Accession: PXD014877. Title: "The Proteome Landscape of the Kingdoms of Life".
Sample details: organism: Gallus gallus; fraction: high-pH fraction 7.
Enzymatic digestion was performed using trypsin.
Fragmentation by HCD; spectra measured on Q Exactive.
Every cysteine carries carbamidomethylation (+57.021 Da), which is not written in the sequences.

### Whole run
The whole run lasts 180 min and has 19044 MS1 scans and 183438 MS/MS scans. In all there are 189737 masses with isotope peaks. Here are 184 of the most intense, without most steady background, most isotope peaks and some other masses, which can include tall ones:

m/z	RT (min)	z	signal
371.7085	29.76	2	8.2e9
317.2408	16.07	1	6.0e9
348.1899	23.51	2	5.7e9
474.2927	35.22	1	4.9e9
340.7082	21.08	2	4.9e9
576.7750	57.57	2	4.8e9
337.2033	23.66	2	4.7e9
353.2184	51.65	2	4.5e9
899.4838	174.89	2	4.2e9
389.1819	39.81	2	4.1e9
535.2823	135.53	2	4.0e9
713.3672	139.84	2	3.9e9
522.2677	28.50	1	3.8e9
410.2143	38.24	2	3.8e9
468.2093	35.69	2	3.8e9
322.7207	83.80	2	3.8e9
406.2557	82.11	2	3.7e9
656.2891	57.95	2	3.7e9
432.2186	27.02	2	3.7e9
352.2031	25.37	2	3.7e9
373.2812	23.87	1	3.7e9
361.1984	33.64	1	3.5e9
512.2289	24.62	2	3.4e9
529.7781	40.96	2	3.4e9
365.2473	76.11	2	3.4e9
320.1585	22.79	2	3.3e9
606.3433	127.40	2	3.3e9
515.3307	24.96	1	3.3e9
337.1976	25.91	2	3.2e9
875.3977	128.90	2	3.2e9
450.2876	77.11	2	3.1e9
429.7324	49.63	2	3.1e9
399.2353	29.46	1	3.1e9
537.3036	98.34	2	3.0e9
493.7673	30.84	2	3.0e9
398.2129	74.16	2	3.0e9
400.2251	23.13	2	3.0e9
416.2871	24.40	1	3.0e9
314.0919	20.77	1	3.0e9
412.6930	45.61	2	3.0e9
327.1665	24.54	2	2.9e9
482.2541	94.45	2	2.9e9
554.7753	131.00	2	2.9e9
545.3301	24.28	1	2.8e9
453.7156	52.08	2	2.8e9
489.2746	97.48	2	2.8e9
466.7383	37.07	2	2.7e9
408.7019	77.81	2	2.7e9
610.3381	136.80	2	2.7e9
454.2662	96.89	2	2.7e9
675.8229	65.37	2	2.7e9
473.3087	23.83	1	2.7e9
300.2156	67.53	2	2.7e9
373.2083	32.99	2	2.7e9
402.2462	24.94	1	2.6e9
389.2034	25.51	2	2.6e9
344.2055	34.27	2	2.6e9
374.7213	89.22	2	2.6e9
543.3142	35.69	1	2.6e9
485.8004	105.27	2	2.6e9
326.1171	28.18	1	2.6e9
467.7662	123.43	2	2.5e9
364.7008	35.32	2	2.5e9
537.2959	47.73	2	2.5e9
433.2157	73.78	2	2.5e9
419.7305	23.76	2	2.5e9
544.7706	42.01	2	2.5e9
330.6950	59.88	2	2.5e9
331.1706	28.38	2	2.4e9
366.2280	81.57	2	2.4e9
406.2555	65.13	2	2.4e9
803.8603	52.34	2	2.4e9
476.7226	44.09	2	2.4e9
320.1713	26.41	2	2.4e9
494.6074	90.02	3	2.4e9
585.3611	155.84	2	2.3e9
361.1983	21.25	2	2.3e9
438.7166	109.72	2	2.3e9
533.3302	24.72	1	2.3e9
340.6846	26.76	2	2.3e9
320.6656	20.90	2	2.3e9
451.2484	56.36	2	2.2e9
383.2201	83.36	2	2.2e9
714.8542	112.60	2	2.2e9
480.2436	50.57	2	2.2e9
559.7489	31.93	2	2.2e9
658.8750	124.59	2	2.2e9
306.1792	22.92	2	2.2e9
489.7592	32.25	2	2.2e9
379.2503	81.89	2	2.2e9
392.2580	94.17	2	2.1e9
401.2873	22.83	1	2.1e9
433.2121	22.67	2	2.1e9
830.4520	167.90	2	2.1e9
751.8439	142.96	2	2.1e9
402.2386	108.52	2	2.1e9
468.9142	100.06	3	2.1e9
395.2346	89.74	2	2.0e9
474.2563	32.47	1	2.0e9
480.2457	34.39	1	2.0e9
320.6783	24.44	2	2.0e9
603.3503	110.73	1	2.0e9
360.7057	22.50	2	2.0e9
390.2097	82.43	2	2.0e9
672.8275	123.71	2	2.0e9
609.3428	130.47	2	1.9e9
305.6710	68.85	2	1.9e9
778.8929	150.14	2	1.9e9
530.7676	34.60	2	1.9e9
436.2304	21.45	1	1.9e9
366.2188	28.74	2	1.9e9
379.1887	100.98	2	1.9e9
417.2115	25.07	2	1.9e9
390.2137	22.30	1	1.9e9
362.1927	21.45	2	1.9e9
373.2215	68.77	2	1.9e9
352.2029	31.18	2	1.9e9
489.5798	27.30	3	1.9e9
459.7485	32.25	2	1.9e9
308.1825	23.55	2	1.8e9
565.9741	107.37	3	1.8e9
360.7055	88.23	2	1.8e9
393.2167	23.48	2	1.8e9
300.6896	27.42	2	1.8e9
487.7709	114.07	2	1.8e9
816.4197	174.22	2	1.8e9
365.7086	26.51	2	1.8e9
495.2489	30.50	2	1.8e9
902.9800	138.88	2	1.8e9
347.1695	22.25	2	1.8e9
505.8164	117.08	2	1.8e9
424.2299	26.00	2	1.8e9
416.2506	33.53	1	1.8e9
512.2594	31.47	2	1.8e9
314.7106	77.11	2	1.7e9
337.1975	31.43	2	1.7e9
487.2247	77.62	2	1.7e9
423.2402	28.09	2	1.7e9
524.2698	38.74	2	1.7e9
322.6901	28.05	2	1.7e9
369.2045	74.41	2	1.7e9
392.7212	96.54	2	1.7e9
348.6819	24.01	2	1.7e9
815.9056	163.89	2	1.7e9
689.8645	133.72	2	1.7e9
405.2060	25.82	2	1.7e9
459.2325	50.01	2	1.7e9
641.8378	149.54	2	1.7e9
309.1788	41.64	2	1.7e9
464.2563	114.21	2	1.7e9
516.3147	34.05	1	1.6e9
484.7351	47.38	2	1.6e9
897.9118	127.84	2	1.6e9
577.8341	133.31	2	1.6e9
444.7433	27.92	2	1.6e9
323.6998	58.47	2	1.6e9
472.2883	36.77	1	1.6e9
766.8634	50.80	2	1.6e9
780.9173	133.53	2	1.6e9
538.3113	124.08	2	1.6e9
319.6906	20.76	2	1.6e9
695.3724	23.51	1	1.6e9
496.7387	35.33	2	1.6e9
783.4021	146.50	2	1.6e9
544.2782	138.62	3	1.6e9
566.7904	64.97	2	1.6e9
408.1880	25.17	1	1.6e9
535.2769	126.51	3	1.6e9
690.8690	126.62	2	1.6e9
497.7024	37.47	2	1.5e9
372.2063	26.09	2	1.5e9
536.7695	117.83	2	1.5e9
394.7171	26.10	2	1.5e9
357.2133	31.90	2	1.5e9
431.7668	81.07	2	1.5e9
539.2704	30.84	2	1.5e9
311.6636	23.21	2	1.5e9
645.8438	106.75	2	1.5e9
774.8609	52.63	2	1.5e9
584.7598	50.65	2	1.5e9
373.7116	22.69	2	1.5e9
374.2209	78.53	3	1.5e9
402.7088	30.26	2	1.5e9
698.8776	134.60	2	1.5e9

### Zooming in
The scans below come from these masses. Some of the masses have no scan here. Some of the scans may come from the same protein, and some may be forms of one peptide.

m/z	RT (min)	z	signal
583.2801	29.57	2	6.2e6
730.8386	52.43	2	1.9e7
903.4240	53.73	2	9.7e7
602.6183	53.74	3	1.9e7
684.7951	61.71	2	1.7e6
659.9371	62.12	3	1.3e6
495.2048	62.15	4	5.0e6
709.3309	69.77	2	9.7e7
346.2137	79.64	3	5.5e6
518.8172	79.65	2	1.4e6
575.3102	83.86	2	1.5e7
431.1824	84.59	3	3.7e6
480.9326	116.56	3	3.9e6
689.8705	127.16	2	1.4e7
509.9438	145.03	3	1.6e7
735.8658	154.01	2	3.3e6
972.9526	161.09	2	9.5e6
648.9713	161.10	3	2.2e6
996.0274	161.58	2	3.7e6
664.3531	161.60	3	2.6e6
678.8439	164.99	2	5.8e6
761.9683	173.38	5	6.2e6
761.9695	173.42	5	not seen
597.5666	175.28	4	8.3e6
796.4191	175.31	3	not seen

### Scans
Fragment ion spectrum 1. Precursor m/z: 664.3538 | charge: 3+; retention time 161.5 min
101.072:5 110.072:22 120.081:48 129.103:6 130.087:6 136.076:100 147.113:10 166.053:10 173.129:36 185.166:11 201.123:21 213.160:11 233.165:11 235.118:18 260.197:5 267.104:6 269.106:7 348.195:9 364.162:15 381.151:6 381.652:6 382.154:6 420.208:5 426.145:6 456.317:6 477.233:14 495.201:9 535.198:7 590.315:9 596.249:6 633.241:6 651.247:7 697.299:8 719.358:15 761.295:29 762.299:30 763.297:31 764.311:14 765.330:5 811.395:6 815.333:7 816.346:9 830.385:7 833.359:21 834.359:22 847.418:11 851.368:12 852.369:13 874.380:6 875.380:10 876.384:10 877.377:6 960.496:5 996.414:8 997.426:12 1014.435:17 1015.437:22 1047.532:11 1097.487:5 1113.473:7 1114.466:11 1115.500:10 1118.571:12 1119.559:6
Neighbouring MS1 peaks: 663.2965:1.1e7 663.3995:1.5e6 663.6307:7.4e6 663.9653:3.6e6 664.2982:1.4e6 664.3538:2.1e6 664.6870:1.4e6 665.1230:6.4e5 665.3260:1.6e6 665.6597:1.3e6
Candidate: SIFIAQNVASLQELGGSEK
Probability: 0.99
Annotation:
  147.113 y1 +K
  420.208 y4 +GSE
  477.233 y5 +G
  590.315 y6 +L
  719.358 y7 +E
  847.418 y8 +Q
  960.496 y9 +L
  1047.532 y10 +S
  1118.571 y11 +A
  201.123 b2 +SI
  348.195 b3 +F
  129.103 y1-H2O
  130.087 y1-NH3
  830.385 y8-NH3
  173.129 a2
  101.072 imm. Q
  120.081 imm. F
Apparently also in the isolation window: HPWDDISYVLPEHMTM[Oxidation] [z=3] - y1 166.053, b2 235.118, y4 535.198, y6 761.295, b7 851.368, y7 874.380, b8 1014.435

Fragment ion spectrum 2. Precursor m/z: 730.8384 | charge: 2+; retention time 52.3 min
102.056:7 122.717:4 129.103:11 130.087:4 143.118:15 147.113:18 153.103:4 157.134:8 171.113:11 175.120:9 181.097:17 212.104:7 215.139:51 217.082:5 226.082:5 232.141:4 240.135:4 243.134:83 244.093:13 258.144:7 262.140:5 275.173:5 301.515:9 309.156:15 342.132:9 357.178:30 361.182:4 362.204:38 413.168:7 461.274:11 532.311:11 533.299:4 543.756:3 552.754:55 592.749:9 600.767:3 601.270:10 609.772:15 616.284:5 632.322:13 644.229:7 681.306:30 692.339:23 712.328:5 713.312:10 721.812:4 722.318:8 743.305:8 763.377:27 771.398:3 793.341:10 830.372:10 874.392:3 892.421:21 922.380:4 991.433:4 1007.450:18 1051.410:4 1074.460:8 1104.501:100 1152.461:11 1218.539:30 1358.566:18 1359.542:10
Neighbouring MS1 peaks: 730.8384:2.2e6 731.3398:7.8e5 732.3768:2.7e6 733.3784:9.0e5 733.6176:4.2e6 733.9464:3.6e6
Candidate: LENPDEACAVSQK
Probability: 0.99
Annotation:
  147.113 y1 +K
  275.173 y2 +Q
  362.204 y3 +S
  461.274 y4 +V
  532.311 y5 +A
  692.339 y6 +C
  763.377 y7 +A
  892.421 y8 +E
  1007.450 y9 +D
  1104.501 y10 +P
  552.754 y10^2
  1218.539 y11 +N
  609.772 y11^2
  243.134 b2 +LE
  357.178 b3 +N
  129.103 y1-H2O
  130.087 y1-NH3
  258.144 y2-NH3
  543.756 y10-H2O^2
  600.767 y11-H2O^2
  215.139 a2
  722.318 parent-NH3^2
  143.118 int AV-CO
  171.113 int AV
  212.104 int NP
  226.082 int EN-H2O
  244.093 int EN
  342.132 int PDE
  413.168 int PDEA
  102.056 imm. E

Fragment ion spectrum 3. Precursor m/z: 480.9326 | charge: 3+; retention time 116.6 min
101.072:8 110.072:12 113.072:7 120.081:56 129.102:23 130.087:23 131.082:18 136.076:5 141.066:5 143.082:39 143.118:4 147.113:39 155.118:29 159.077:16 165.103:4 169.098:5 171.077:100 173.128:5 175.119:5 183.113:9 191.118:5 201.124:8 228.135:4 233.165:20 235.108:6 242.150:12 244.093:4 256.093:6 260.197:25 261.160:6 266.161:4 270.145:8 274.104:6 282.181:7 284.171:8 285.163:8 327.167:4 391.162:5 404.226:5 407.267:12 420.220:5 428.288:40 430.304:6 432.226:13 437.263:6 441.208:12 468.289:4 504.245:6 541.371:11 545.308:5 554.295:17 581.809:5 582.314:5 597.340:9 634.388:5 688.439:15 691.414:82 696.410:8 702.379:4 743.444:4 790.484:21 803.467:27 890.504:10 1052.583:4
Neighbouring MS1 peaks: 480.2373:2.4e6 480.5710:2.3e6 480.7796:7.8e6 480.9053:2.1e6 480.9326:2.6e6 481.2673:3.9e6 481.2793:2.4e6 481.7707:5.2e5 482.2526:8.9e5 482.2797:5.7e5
Candidate: LFQDLQVEALHK
Probability: 0.99
Annotation:
  147.113 y1 +K
  284.171 y2 +H
  468.289 y4 +AL
  597.340 y5 +E
  696.410 y6 +V
  1052.583 y9 +DLQ
  261.160 b2 +LF
  504.245 b4 +QD
  129.102 y1-H2O
  130.087 y1-NH3
  266.161 y2-H2O
  404.226 y7-NH3^2
  581.809 y10-H2O^2
  582.314 y10-NH3^2
  233.165 a2
  391.162 int FQD
  101.072 imm. Q
  110.072 imm. H
  120.081 imm. F

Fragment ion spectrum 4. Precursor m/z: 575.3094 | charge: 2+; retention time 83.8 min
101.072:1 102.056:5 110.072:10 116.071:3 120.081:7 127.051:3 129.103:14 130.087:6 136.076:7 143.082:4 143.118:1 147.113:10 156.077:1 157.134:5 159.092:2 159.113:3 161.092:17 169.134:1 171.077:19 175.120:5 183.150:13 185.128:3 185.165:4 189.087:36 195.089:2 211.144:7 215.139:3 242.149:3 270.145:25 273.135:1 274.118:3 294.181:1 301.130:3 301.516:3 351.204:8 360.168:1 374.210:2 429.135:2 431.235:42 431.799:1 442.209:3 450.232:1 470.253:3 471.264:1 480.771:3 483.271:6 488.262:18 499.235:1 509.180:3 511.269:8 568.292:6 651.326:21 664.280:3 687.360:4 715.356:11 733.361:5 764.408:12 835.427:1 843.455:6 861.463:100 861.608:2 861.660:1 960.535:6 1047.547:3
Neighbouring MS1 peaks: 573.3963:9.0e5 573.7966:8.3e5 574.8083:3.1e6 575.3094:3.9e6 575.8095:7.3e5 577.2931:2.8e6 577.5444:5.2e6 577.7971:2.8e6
Candidate: TSVPLYHGFK with an M+1 precursor
Probability: 0.99
Annotation:
  147.113 y1 +K
  294.181 y2 +F
  351.204 y3 +G
  488.262 y4 +H
  651.326 y5 +Y
  764.408 y6 +L
  861.463 y7 +P
  431.235 y7^2
  960.535 y8 +V
  480.771 y8^2
  189.087 b2 +TS
  129.103 y1-H2O
  130.087 y1-NH3
  470.253 y4-H2O
  171.077 b2-H2O
  270.145 b3-H2O
  161.092 a2
  183.150 int PL-CO
  195.089 int HG
  211.144 int PL
  273.135 int YH-CO
  301.130 int YH
  374.210 int PLY
  511.269 int PLYH
  568.292 int PLYHG
  715.356 int PLYHGF
  110.072 imm. H
  120.081 imm. F
  136.076 imm. Y

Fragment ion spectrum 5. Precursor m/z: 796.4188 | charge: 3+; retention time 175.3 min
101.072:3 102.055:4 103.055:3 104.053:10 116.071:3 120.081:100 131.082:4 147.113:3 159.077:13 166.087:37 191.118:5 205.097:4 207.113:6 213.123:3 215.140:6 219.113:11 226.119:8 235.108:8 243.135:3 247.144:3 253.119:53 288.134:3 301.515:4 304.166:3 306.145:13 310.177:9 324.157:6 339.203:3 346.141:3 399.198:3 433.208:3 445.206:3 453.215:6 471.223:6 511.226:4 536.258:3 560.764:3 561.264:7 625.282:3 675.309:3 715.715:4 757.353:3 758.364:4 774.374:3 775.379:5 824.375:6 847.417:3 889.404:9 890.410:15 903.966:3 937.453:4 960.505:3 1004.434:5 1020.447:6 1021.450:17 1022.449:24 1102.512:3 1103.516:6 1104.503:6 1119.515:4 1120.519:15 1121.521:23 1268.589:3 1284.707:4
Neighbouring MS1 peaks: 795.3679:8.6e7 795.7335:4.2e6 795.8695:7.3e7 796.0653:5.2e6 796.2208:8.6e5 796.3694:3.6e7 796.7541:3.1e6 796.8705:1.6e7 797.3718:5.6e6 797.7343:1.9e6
Candidate: ELPQLLASVIESESEILHHDK
Probability: 0.90
Annotation:
  147.113 y1 +K
  399.198 y3 +HD
  536.258 y4 +H
  847.417 y15^2
  903.966 y16^2 +L
  960.505 y17^2 +L
  715.715 y19^3 +PQ
  243.135 b2 +EL
  102.055 a1
  215.140 a2
  101.072 imm. Q

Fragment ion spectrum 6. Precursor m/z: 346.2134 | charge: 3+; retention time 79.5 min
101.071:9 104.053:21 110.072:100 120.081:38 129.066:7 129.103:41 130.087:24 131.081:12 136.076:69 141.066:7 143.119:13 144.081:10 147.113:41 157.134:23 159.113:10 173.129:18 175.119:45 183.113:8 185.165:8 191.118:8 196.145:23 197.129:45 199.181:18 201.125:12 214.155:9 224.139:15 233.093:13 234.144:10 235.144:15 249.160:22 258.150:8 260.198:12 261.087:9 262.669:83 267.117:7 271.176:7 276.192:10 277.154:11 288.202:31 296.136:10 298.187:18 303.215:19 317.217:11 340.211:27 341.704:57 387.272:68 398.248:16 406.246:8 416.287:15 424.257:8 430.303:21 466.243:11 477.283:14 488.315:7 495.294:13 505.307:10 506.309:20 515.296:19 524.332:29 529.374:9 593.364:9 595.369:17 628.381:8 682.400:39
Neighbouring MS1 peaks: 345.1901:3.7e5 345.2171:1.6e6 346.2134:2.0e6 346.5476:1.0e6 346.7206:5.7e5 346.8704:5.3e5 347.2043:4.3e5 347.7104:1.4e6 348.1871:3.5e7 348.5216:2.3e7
Candidate: QLISAHVLR
Probability: 0.99
Annotation:
  175.119 y1 +R
  288.202 y2 +L
  387.272 y3 +V
  524.332 y4 +H
  262.669 y4^2
  595.369 y5 +A
  298.187 y5^2
  682.400 y6 +S
  341.704 y6^2
  398.248 y7^2 +I
  271.176 y2-NH3
  224.139 b2-H2O
  424.257 b4-H2O
  495.294 b5-H2O
  101.071 a1
  214.155 a2
  340.211 parent-H2O^3
  173.129 int IS-CO
  183.113 int IS-H2O
  201.125 int IS
  296.136 int SAH
  110.072 imm. H

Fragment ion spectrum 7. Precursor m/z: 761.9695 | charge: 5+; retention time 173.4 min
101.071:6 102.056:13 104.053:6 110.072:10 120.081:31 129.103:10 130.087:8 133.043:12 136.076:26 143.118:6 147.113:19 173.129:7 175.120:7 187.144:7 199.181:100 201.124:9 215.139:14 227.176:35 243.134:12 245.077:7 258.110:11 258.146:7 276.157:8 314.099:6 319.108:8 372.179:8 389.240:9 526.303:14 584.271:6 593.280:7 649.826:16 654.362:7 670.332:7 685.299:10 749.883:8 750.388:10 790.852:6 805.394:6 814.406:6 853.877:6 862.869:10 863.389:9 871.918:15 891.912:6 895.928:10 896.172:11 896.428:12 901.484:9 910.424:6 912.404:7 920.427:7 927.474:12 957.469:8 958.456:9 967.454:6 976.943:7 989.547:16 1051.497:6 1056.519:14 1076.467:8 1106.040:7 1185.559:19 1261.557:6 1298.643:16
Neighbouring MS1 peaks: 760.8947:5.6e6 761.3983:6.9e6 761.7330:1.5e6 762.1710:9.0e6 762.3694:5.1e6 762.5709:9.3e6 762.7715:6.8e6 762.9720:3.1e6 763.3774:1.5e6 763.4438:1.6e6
Candidate: LITGCYNILAHHSDPNSGLDESILEECLQHLEK
Probability: 0.90
Annotation:
  147.113 y1 +K
  276.157 y2 +E
  389.240 y3 +L
  526.303 y4 +H
  654.362 y5 +Q
  927.474 y7 +CL
  1056.519 y8 +E
  1185.559 y9 +E
  593.280 y9^2
  1298.643 y10 +L
  649.826 y10^2
  749.883 y12^2 +SI
  814.406 y13^2 +E
  871.918 y14^2 +D
  1106.040 y19^2
  896.428 y23^3
  227.176 b2 +LI
  1051.497 b28^3
  129.103 y1-H2O
  130.087 y1-NH3
  258.146 y2-H2O
  805.394 y13-H2O^2
  967.454 b18-NH3^2
  199.181 a2
  173.129 int SI-CO
  187.144 int IT-CO
  201.124 int SI
  215.139 int IT
  243.134 int LE
  245.077 int DE
  319.108 int TGC
  372.179 int LEE
  584.271 int PNSGLD
  101.071 imm. Q
  102.056 imm. E
  110.072 imm. H
  133.043 imm. C(cam)
  136.076 imm. Y
  750.388 y12^2 M+1

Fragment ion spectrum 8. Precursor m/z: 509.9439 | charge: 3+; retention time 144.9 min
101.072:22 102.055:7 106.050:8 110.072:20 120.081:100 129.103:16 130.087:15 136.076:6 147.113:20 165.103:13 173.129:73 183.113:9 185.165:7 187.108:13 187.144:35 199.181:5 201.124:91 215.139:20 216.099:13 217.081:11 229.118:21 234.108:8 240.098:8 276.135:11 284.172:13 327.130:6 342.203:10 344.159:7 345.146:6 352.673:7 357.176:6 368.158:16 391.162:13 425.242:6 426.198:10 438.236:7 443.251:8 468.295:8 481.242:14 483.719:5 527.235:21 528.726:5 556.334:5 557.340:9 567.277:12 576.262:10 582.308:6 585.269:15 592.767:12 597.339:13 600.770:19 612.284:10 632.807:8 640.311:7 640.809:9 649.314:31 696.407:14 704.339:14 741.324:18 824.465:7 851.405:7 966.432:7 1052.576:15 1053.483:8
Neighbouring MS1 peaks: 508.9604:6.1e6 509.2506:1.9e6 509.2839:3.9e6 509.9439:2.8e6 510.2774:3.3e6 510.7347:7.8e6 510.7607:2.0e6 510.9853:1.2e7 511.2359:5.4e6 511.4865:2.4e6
Against scan 3, this peptide measures about 87.03 Da heavier. Shared peaks include scan 3's y1, y2, y4, y5, y6 and y9.
Candidate: SLFQDLQVEALHK
Probability: 0.99
Annotation:
  147.113 y1 +K
  284.172 y2 +H
  468.295 y4 +AL
  597.339 y5 +E
  696.407 y6 +V
  824.465 y7 +Q
  1052.576 y9 +DL
  201.124 b2 +SL
  129.103 y1-H2O
  130.087 y1-NH3
  582.308 y10-NH3^2
  183.113 b2-H2O
  173.129 a2
  229.118 int DL
  276.135 int FQ
  357.176 int QDL
  391.162 int FQD
  101.072 imm. Q
  102.055 imm. E
  110.072 imm. H
  120.081 imm. F

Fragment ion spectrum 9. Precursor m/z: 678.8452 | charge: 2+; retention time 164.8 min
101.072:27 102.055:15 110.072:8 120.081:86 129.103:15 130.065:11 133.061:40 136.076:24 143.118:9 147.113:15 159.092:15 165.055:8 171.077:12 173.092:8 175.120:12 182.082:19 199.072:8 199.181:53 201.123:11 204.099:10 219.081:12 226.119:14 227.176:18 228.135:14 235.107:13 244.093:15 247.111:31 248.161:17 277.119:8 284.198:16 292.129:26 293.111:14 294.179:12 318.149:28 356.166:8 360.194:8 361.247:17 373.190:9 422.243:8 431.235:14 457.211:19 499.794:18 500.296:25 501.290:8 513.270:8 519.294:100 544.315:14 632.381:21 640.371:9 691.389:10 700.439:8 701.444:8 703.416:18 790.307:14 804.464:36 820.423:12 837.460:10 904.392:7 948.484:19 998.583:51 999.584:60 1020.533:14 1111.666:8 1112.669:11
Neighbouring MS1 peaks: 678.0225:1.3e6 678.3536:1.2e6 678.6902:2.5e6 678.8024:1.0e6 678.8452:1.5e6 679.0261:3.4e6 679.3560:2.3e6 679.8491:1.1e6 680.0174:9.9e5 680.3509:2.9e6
Candidate: APVYLFEQVQY
Probability: 0.90
Annotation:
  182.082 y1 +Y
  431.235 b4
  544.315 b5 +L
  691.389 b6 +F
  820.423 b7 +E
  948.484 b8 +Q
  292.129 y2-H2O
  293.111 y2-NH3
  101.072 imm. Q
  102.055 imm. E
  120.081 imm. F
  136.076 imm. Y

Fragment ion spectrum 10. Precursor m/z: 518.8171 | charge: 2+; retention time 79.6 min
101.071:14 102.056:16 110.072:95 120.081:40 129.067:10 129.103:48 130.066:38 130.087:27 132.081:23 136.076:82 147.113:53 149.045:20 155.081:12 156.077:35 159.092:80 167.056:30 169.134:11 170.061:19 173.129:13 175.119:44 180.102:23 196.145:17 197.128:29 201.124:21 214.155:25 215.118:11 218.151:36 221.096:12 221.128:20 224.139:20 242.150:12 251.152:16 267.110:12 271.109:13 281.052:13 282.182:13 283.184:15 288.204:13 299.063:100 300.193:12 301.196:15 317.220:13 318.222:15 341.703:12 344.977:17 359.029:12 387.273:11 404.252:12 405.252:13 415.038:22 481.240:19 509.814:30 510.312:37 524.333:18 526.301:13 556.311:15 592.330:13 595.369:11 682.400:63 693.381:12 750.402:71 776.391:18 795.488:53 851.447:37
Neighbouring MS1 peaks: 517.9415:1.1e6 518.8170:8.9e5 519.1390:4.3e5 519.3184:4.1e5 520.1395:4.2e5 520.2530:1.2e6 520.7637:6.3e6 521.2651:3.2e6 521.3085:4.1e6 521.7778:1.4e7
Same neutral mass as scan 6, in a different charge state and at about the same time. The peaks in common include scan 6's y1, y2, y3, y4, y5, y6 and y6^2.
Candidate: QLISAHVLR
Probability: 0.99
Annotation:
  175.119 y1 +R
  288.204 y2 +L
  387.273 y3 +V
  524.333 y4 +H
  595.369 y5 +A
  682.400 y6 +S
  341.703 y6^2
  795.488 y7 +I
  242.150 b2 +QL
  224.139 b2-H2O
  101.071 a1
  214.155 a2
  509.814 parent-H2O^2
  110.072 imm. H
  510.312 parent-H2O^2 M+1

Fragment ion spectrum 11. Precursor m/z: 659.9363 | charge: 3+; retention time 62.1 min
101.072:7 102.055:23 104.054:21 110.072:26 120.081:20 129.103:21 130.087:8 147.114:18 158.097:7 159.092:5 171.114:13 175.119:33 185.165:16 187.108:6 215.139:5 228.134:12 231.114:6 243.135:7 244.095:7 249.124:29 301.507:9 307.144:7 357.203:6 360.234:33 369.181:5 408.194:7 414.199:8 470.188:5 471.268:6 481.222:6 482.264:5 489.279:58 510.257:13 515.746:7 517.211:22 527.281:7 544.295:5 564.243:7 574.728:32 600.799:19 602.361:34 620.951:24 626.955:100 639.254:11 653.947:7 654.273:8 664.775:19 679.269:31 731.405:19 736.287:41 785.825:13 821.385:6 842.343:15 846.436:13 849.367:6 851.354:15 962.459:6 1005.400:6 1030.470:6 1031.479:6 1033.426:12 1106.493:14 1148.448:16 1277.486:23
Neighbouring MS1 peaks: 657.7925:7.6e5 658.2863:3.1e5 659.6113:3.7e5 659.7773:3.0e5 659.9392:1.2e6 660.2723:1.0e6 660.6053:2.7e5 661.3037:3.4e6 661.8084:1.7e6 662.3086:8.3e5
Candidate: EFMNQHWYHCHTCK
Probability: 0.99
Annotation:
  147.114 y1 +K
  307.144 y2 +C
  408.194 y3 +T
  842.343 y6 +HCH
  1005.400 y7 +Y
  664.775 y9^2 +HW
  785.825 y11^2 +NQ
  851.354 y12^2 +M
  129.103 y1-H2O
  130.087 y1-NH3
  102.055 a1
  249.124 a2
  654.273 parent-NH3^3
  101.072 imm. Q
  104.054 imm. M
  110.072 imm. H
  120.081 imm. F
  159.092 imm. W

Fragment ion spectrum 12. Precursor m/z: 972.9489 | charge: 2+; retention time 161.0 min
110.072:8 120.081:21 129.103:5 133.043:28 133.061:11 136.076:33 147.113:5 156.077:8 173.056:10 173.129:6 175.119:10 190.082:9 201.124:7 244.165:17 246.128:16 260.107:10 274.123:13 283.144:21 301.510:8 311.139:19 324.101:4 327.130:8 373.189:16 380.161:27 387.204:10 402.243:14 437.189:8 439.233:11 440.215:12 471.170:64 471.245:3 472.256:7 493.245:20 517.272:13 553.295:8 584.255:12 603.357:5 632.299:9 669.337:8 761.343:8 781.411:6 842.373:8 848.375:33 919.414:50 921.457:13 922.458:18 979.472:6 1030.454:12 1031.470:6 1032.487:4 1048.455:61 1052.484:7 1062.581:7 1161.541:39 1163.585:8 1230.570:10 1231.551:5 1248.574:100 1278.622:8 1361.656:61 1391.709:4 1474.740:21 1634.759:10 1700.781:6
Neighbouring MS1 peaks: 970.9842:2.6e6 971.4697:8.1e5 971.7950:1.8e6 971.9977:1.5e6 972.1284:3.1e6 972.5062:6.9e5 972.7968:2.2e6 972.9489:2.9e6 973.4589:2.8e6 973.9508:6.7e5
Candidate: FYCILSLEASEDDLNR
Probability: 0.90
Annotation:
  175.119 y1 +R
  402.243 y3 +LN
  517.272 y4 +D
  632.299 y5 +D
  761.343 y6 +E
  848.375 y7 +S
  919.414 y8 +A
  1048.455 y9 +E
  1161.541 y10 +L
  1248.574 y11 +S
  1361.656 y12 +L
  1474.740 y13 +I
  1634.759 y14 +C
  311.139 b2 +FY
  471.170 b3 +C
  584.255 b4 +I
  1030.454 y9-H2O
  1230.570 y11-H2O
  1231.551 y11-NH3
  283.144 a2
  173.129 int LS-CO
  201.124 int LS
  246.128 int CI-CO
  274.123 int CI
  324.101 int YC
  387.204 int CIL
  437.189 int YCI
  120.081 imm. F
  133.043 imm. C(cam)
  136.076 imm. Y

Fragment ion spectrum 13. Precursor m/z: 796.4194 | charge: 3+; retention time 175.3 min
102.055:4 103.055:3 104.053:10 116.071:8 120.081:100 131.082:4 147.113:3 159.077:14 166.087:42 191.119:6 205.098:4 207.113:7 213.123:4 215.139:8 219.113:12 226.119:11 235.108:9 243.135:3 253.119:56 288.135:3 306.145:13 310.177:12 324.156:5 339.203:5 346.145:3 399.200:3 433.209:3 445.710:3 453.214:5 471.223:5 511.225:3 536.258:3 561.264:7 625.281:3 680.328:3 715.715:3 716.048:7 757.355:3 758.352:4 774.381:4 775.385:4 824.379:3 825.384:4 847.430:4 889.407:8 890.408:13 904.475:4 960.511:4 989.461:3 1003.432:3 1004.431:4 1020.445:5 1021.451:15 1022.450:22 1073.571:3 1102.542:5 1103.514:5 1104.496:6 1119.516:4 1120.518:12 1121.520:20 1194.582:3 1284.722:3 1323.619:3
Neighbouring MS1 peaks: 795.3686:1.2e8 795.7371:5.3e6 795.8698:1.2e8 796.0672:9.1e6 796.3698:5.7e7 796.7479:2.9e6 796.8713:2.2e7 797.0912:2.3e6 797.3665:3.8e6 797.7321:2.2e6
Same precursor as scan 5 and at about the same time. Recurring here: scan 5's b2, y1, y3, y4, y15^2, y17^2 and y19^3.
Candidate: ELPQLLASVIESESEILHHDK
Probability: 0.90
Annotation:
  147.113 y1 +K
  399.200 y3 +HD
  536.258 y4 +H
  1194.582 y10
  1323.619 y11 +E
  847.430 y15^2
  960.511 y17^2 +LL
  715.715 y19^3 +PQ
  243.135 b2 +EL
  102.055 a1
  215.139 a2
  716.048 y19^3 M+1

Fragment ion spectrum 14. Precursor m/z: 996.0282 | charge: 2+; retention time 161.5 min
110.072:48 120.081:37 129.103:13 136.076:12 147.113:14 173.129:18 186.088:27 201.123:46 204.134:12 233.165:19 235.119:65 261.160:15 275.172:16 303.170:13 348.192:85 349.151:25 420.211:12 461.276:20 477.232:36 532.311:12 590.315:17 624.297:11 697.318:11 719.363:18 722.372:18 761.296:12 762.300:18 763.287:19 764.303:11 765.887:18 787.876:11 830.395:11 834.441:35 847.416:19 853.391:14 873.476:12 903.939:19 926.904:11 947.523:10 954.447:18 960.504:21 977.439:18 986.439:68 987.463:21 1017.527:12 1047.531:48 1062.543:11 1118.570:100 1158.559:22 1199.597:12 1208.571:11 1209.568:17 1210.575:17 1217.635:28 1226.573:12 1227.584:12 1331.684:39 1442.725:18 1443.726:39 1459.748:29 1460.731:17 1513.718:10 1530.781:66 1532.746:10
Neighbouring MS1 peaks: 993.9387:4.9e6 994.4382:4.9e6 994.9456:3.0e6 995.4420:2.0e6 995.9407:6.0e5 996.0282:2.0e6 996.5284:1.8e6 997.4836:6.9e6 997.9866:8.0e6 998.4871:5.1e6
The same neutral mass as scan 1, at another charge and at about the same time. Shared peaks include that scan's y4, y5, y6, y7, y8, y9, y10 and y11.
Candidate: SIFIAQNVASLQELGGSEK
Probability: 0.99
Annotation:
  147.113 y1 +K
  420.211 y4 +GSE
  477.232 y5 +G
  590.315 y6 +L
  719.363 y7 +E
  847.416 y8 +Q
  960.504 y9 +L
  1047.531 y10 +S
  1118.570 y11 +A
  1217.635 y12 +V
  1331.684 y13 +N
  1459.748 y14 +Q
  1530.781 y15 +A
  765.887 y15^2
  201.123 b2 +SI
  348.192 b3 +F
  461.276 b4 +I
  532.311 b5 +A
  873.476 b8 +QNV
  129.103 y1-H2O
  830.395 y8-NH3
  1442.725 y14-NH3
  173.129 a2
  233.165 int IF-CO
  261.160 int IF
  120.081 imm. F

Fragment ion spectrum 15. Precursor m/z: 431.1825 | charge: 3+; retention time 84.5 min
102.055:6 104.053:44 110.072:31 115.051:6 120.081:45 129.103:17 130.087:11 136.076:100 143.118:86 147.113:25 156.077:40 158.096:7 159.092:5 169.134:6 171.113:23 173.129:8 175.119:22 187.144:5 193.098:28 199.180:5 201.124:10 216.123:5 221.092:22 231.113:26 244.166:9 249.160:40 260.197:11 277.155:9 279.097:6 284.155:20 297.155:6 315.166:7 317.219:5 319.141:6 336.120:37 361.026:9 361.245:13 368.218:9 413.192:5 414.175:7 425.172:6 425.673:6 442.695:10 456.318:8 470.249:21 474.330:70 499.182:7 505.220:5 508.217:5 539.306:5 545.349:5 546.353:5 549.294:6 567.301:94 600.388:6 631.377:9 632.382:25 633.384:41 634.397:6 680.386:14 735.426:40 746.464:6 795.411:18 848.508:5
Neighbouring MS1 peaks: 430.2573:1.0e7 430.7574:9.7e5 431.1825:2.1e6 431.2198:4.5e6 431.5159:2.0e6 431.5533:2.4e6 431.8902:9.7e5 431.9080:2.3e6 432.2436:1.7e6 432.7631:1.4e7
Against scan 11, this peptide measures about 686.26 Da lighter. Shifted by that mass, divided by the ion's charge: scan 11's y6 to 156.077 (y1 here), y7 to 319.141 (y2 here), y11^2 to 442.695 (y6^2 here), y12^2 to 508.217 (y7^2 here).
Candidate: EFMNQHWYH
Probability: 0.70
Annotation:
  156.077 y1 +H
  319.141 y2 +Y
  505.220 y3 +W
  442.695 y6^2 +NQH
  508.217 y7^2 +M
  102.055 a1
  104.053 imm. M
  110.072 imm. H
  120.081 imm. F
  136.076 imm. Y
  159.092 imm. W

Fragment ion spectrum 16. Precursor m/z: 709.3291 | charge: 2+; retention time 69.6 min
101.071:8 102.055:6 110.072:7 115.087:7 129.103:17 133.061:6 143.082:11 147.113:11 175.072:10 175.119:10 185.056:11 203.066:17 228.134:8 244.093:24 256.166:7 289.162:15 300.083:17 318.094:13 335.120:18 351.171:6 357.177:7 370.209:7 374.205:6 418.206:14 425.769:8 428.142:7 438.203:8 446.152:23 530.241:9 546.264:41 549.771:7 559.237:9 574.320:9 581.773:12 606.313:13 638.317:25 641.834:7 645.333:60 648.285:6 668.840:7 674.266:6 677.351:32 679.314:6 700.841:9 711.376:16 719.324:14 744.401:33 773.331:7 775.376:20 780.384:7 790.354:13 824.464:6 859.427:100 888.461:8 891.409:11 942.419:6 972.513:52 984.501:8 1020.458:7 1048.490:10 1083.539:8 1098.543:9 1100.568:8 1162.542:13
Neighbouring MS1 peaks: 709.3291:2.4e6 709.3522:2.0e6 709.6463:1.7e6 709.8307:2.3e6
Candidate: DSDQLDVVQENR
Probability: 0.99
Annotation:
  175.119 y1 +R
  289.162 y2 +N
  418.206 y3 +E
  546.264 y4 +Q
  645.333 y5 +V
  744.401 y6 +V
  859.427 y7 +D
  972.513 y8 +L
  1100.568 y9 +Q
  203.066 b2 +DS
  318.094 b3 +D
  446.152 b4 +Q
  559.237 b5 +L
  674.266 b6 +D
  773.331 b7 +V
  1083.539 y9-NH3
  185.056 b2-H2O
  300.083 b3-H2O
  428.142 b4-H2O
  175.072 a2
  228.134 int VQ
  244.093 int DQ
  357.177 int DQL
  101.071 imm. Q
  102.055 imm. E

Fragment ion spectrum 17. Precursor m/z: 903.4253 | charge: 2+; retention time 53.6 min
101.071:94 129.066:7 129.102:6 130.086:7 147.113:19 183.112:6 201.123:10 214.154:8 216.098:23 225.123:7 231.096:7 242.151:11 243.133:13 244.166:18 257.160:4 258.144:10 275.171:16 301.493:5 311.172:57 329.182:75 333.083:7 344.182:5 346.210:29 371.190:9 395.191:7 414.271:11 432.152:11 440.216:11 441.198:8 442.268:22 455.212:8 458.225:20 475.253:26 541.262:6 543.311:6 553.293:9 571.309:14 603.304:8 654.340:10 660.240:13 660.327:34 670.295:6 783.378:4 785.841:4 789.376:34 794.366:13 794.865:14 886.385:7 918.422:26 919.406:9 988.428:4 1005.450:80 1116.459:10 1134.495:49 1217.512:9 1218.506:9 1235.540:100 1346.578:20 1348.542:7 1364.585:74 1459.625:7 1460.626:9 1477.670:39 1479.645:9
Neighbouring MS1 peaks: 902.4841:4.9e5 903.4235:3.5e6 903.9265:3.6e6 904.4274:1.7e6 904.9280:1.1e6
Candidate: LSQLETESEEGQEAQK
Probability: 0.99
Annotation:
  147.113 y1 +K
  275.171 y2 +Q
  346.210 y3 +A
  475.253 y4 +E
  603.304 y5 +Q
  660.327 y6 +G
  789.376 y7 +E
  918.422 y8 +E
  1005.450 y9 +S
  1134.495 y10 +E
  1235.540 y11 +T
  1364.585 y12 +E
  1477.670 y13 +L
  201.123 b2 +LS
  329.182 b3 +Q
  442.268 b4 +L
  571.309 b5 +E
  129.102 y1-H2O
  130.086 y1-NH3
  257.160 y2-H2O
  258.144 y2-NH3
  458.225 y4-NH3
  988.428 y9-NH3
  1218.506 y11-NH3
  1346.578 y12-H2O
  794.366 y14-H2O^2
  183.112 b2-H2O
  311.172 b3-H2O
  553.293 b5-H2O
  654.340 b6-H2O
  414.271 a4
  543.311 a5
  214.154 int QL-CO
  216.098 int SQ
  225.123 int LE-H2O
  231.096 int ET
  242.151 int QL
  243.133 int LE
  344.182 int LET
  371.190 int QLE
  101.071 imm. Q
  794.865 y14-H2O^2 M+1

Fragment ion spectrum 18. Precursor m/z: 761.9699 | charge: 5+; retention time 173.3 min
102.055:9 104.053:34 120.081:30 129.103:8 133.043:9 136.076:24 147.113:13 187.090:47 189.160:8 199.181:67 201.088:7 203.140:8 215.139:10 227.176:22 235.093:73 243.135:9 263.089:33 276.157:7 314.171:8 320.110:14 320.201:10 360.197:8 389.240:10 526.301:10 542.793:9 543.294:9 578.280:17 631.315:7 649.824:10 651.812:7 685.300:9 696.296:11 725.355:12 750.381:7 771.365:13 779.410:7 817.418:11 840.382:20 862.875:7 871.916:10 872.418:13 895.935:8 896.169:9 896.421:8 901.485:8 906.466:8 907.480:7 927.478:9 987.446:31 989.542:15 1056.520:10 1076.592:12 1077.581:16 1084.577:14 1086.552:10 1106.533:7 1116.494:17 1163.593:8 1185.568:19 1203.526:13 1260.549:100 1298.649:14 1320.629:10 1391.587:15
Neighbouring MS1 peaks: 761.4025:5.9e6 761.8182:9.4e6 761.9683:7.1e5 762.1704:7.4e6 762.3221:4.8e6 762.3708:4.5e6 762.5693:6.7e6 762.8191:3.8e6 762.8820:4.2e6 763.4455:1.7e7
The same precursor as scan 7 and at about the same time. Recurring here: that scan's y4, y7, y8, y9, y10, y10^2, y14^2 and y23^3.
Candidate: LITGCYNILAHHSDPNSGLDESILEECLQHLEK
Probability: 0.90
Annotation:
  147.113 y1 +K
  276.157 y2 +E
  389.240 y3 +L
  526.301 y4 +H
  927.478 y7 +CLQ
  1056.520 y8 +E
  1185.568 y9 +E
  1298.649 y10 +L
  649.824 y10^2
  871.916 y14^2
  896.421 y23^3
  227.176 b2 +LI
  129.103 y1-H2O
  199.181 a2
  102.055 imm. E
  133.043 imm. C(cam)
  136.076 imm. Y
  872.418 y14^2 M+1

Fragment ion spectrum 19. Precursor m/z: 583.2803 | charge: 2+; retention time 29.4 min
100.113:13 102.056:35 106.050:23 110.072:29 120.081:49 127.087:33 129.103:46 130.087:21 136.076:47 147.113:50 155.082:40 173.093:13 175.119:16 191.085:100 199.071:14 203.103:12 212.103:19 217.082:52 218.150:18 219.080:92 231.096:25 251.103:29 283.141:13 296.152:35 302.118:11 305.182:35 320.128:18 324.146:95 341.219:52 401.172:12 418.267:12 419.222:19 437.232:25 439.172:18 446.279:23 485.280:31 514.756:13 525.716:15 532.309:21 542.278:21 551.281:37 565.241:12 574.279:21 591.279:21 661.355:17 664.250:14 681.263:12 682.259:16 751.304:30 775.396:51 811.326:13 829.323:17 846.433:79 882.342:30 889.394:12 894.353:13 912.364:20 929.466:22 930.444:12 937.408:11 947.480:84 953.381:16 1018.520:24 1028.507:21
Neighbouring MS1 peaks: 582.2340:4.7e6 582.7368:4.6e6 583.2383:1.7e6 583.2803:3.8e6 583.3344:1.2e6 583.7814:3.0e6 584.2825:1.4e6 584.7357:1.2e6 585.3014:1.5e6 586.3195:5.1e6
Candidate: M[Oxidation]ATANENLSAK
Probability: 0.99
Annotation:
  147.113 y1 +K
  218.150 y2 +A
  305.182 y3 +S
  418.267 y4 +L
  532.309 y5 +N
  661.355 y6 +E
  775.396 y7 +N
  846.433 y8 +A
  947.480 y9 +T
  1018.520 y10 +A
  219.080 b2 +M[Oxidation]A
  320.128 b3 +T
  129.103 y1-H2O
  130.087 y1-NH3
  929.466 y9-H2O
  155.082 b2-CH4SO
  302.118 b3-H2O
  191.085 a2
  551.281 parent-CH4SO^2
  574.279 parent-H2O^2
  102.056 imm. E

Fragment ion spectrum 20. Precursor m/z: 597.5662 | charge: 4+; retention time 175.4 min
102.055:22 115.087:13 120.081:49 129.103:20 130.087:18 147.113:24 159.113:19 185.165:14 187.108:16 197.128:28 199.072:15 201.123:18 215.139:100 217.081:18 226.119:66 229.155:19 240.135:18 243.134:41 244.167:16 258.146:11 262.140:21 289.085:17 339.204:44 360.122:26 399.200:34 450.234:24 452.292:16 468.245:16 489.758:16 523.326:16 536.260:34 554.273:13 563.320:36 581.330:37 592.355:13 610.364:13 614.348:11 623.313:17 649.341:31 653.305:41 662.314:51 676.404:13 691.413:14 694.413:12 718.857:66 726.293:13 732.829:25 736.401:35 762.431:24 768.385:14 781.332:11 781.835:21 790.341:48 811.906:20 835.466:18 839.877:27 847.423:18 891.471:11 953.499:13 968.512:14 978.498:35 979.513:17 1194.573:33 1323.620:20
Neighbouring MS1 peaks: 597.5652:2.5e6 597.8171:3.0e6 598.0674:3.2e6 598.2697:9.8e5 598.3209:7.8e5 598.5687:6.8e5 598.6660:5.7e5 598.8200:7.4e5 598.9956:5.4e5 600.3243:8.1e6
Same neutral mass as scan 13, in a different charge state and at about the same time. The peaks in common include scan 13's b2, y1, y3, y4, y10, y11 and y15^2.
Candidate: ELPQLLASVIESESEILHHDK
Probability: 0.99
Annotation:
  147.113 y1 +K
  262.140 y2 +D
  399.200 y3 +H
  536.260 y4 +H
  649.341 y5 +L
  762.431 y6 +I
  891.471 y7 +E
  978.498 y8 +S
  489.758 y8^2
  554.273 y9^2 +E
  1194.573 y10 +S
  1323.620 y11 +E
  662.314 y11^2
  718.857 y12^2 +I
  768.385 y13^2 +V
  811.906 y14^2 +S
  847.423 y15^2 +A
  243.134 b2 +EL
  468.245 b4 +PQ
  581.330 b5 +L
  694.413 b6 +L
  129.103 y1-H2O
  130.087 y1-NH3
  653.305 y11-H2O^2
  450.234 b4-H2O
  563.320 b5-H2O
  676.404 b6-H2O
  835.466 b8-NH3
  102.055 a1
  215.139 a2
  159.113 int SV-CO
  187.108 int SV
  199.072 int ES-H2O
  217.081 int ES
  226.119 int PQ
  240.135 int ASV-H2O
  258.146 int ASV
  339.204 int LPQ
  523.326 int PQLLA

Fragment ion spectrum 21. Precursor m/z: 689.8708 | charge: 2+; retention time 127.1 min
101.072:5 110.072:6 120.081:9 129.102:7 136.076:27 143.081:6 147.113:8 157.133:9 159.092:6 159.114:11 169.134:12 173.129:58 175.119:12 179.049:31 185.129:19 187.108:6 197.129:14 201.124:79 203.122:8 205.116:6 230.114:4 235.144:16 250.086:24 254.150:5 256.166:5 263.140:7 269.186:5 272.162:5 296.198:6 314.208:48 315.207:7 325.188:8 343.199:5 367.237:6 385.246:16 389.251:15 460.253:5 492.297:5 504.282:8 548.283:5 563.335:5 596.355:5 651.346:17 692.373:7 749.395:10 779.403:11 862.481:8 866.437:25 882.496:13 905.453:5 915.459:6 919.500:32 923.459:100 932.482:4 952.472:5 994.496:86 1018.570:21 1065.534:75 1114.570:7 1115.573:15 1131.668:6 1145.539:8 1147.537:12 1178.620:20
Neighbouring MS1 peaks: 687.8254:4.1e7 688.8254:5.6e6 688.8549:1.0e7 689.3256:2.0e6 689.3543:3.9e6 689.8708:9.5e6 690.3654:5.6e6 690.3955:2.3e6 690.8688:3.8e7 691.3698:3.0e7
Candidate: SLLAAGSQFDTLR
Probability: 0.99
Annotation:
  175.119 y1 +R
  389.251 y3 +TL
  504.282 y4 +D
  651.346 y5 +F
  779.403 y6 +Q
  866.437 y7 +S
  923.459 y8 +G
  994.496 y9 +A
  1065.534 y10 +A
  1178.620 y11 +L
  201.124 b2 +SL
  314.208 b3 +L
  385.246 b4 +A
  905.453 y8-H2O
  296.198 b3-H2O
  367.237 b4-H2O
  173.129 a2
  143.081 int AA
  157.133 int LA-CO
  185.129 int LA
  256.166 int LAA
  101.072 imm. Q
  120.081 imm. F

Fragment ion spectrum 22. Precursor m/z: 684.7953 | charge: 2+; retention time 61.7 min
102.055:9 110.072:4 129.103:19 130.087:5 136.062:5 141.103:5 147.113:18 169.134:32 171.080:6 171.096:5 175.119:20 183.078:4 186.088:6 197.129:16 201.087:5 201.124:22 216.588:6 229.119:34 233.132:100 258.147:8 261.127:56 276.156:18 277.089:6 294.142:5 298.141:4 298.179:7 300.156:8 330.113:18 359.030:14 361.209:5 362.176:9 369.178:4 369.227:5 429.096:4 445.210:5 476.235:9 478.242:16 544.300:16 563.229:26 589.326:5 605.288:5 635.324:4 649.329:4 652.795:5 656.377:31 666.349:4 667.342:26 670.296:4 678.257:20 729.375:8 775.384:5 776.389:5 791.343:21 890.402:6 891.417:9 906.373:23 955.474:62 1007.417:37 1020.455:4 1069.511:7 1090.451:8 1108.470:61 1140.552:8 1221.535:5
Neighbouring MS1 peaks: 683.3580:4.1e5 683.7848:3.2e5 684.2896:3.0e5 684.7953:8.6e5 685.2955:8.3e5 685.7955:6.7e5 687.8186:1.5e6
Candidate: M[Oxidation]LTTDLDGDDEK
Probability: 0.99
Annotation:
  147.113 y1 +K
  276.156 y2 +E
  563.229 y5 +GDD
  678.257 y6 +D
  791.343 y7 +L
  906.373 y8 +D
  1007.417 y9 +T
  1108.470 y10 +T
  261.127 b2 +M[Oxidation]L
  362.176 b3 +T
  129.103 y1-H2O
  130.087 y1-NH3
  258.147 y2-H2O
  1090.451 y10-H2O
  197.129 b2-CH4SO
  298.179 b3-CH4SO
  445.210 b4-H2O
  233.132 a2
  652.795 parent-CH4SO^2
  201.124 int DL-CO
  229.119 int DL
  102.055 imm. E

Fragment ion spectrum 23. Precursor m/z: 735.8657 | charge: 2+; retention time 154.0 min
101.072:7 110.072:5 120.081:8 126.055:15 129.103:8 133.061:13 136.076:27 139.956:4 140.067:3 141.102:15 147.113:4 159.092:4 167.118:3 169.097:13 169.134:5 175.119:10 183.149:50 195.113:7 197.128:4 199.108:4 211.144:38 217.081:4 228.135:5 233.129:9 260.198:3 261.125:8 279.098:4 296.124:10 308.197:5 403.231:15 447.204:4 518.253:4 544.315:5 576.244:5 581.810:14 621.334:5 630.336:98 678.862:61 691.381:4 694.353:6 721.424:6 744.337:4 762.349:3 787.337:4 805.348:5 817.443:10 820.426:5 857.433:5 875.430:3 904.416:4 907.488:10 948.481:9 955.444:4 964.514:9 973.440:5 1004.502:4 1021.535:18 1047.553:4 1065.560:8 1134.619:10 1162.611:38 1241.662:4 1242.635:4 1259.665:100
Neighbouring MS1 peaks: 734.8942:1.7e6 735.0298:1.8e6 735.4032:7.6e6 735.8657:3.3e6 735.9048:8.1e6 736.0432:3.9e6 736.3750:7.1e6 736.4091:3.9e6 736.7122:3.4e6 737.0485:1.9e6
Compared with scan 9, this peptide measures about 114.04 Da heavier. The peaks in common include that scan's b5, b6, b7 and b8. Shifted by that mass: that scan's y1 to 296.124 (y2 here).
Candidate: APVYLFEQVQYN
Probability: 0.95
Annotation:
  133.061 y1 +N
  296.124 y2 +Y
  169.097 b2 +AP
  544.315 b5 +VYL
  691.381 b6 +F
  820.426 b7 +E
  948.481 b8 +Q
  1047.553 b9 +V
  279.098 y2-NH3
  762.349 y6-H2O
  141.102 a2
  101.072 imm. Q
  120.081 imm. F
  136.076 imm. Y

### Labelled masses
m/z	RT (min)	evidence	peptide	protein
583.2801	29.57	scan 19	M[Oxidation]ATANENLSAK	UBR4
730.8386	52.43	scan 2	LENPDEACAVSQK	UBR4
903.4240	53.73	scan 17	LSQLETESEEGQEAQK	UBR4
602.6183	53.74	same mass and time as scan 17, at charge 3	LSQLETESEEGQEAQK	UBR4
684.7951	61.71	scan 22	M[Oxidation]LTTDLDGDDEK	UBR4
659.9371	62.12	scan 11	EFMNQHWYHCHTCK	UBR4
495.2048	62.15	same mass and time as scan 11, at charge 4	EFMNQHWYHCHTCK	UBR4
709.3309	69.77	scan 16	DSDQLDVVQENR	UBR4
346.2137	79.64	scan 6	QLISAHVLR	UBR4
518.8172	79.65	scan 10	QLISAHVLR	UBR4
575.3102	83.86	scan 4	TSVPLYHGFK with an M+1 precursor	UBR4
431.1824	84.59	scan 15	EFMNQHWYH (uncertain)	UBR4 (or a close relative), if the peptide is right
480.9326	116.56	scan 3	LFQDLQVEALHK	UBR4
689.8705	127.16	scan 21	SLLAAGSQFDTLR	UBR4
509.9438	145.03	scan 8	SLFQDLQVEALHK	UBR4
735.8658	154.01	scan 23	APVYLFEQVQYN	UBR4
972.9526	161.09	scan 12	FYCILSLEASEDDLNR	UBR4
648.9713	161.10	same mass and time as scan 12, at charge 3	FYCILSLEASEDDLNR	UBR4
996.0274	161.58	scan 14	SIFIAQNVASLQELGGSEK	UBR4
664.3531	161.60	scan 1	SIFIAQNVASLQELGGSEK	UBR4
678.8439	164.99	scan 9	APVYLFEQVQY	UBR4
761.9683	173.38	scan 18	LITGCYNILAHHSDPNSGLDESILEECLQHLEK	UBR4
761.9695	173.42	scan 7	LITGCYNILAHHSDPNSGLDESILEECLQHLEK	UBR4
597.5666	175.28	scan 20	ELPQLLASVIESESEILHHDK	UBR4
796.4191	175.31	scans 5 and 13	ELPQLLASVIESESEILHHDK	UBR4

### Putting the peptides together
- Scans 1, 2, 3, 4, 5, 6, 7, 8, 9, 10, 11, 12, 13, 14, 16, 17, 18, 19, 20, 21, 22 and 23: 17 peptides of Ubiquitin protein ligase E3 component n-recognin 4 (UBR4, A0A8V0ZKZ2). These scans cover residues 31-51, 98-110, 220-238, 469-481, 855-866, 885-894, 914-929, 954-966, 1336-1368, 1394-1404, 1460-1471, 1652-1665, 1868-1876, 2588-2603 and 3000-3011 of its 5177 residues. Scan 15 may belong here too.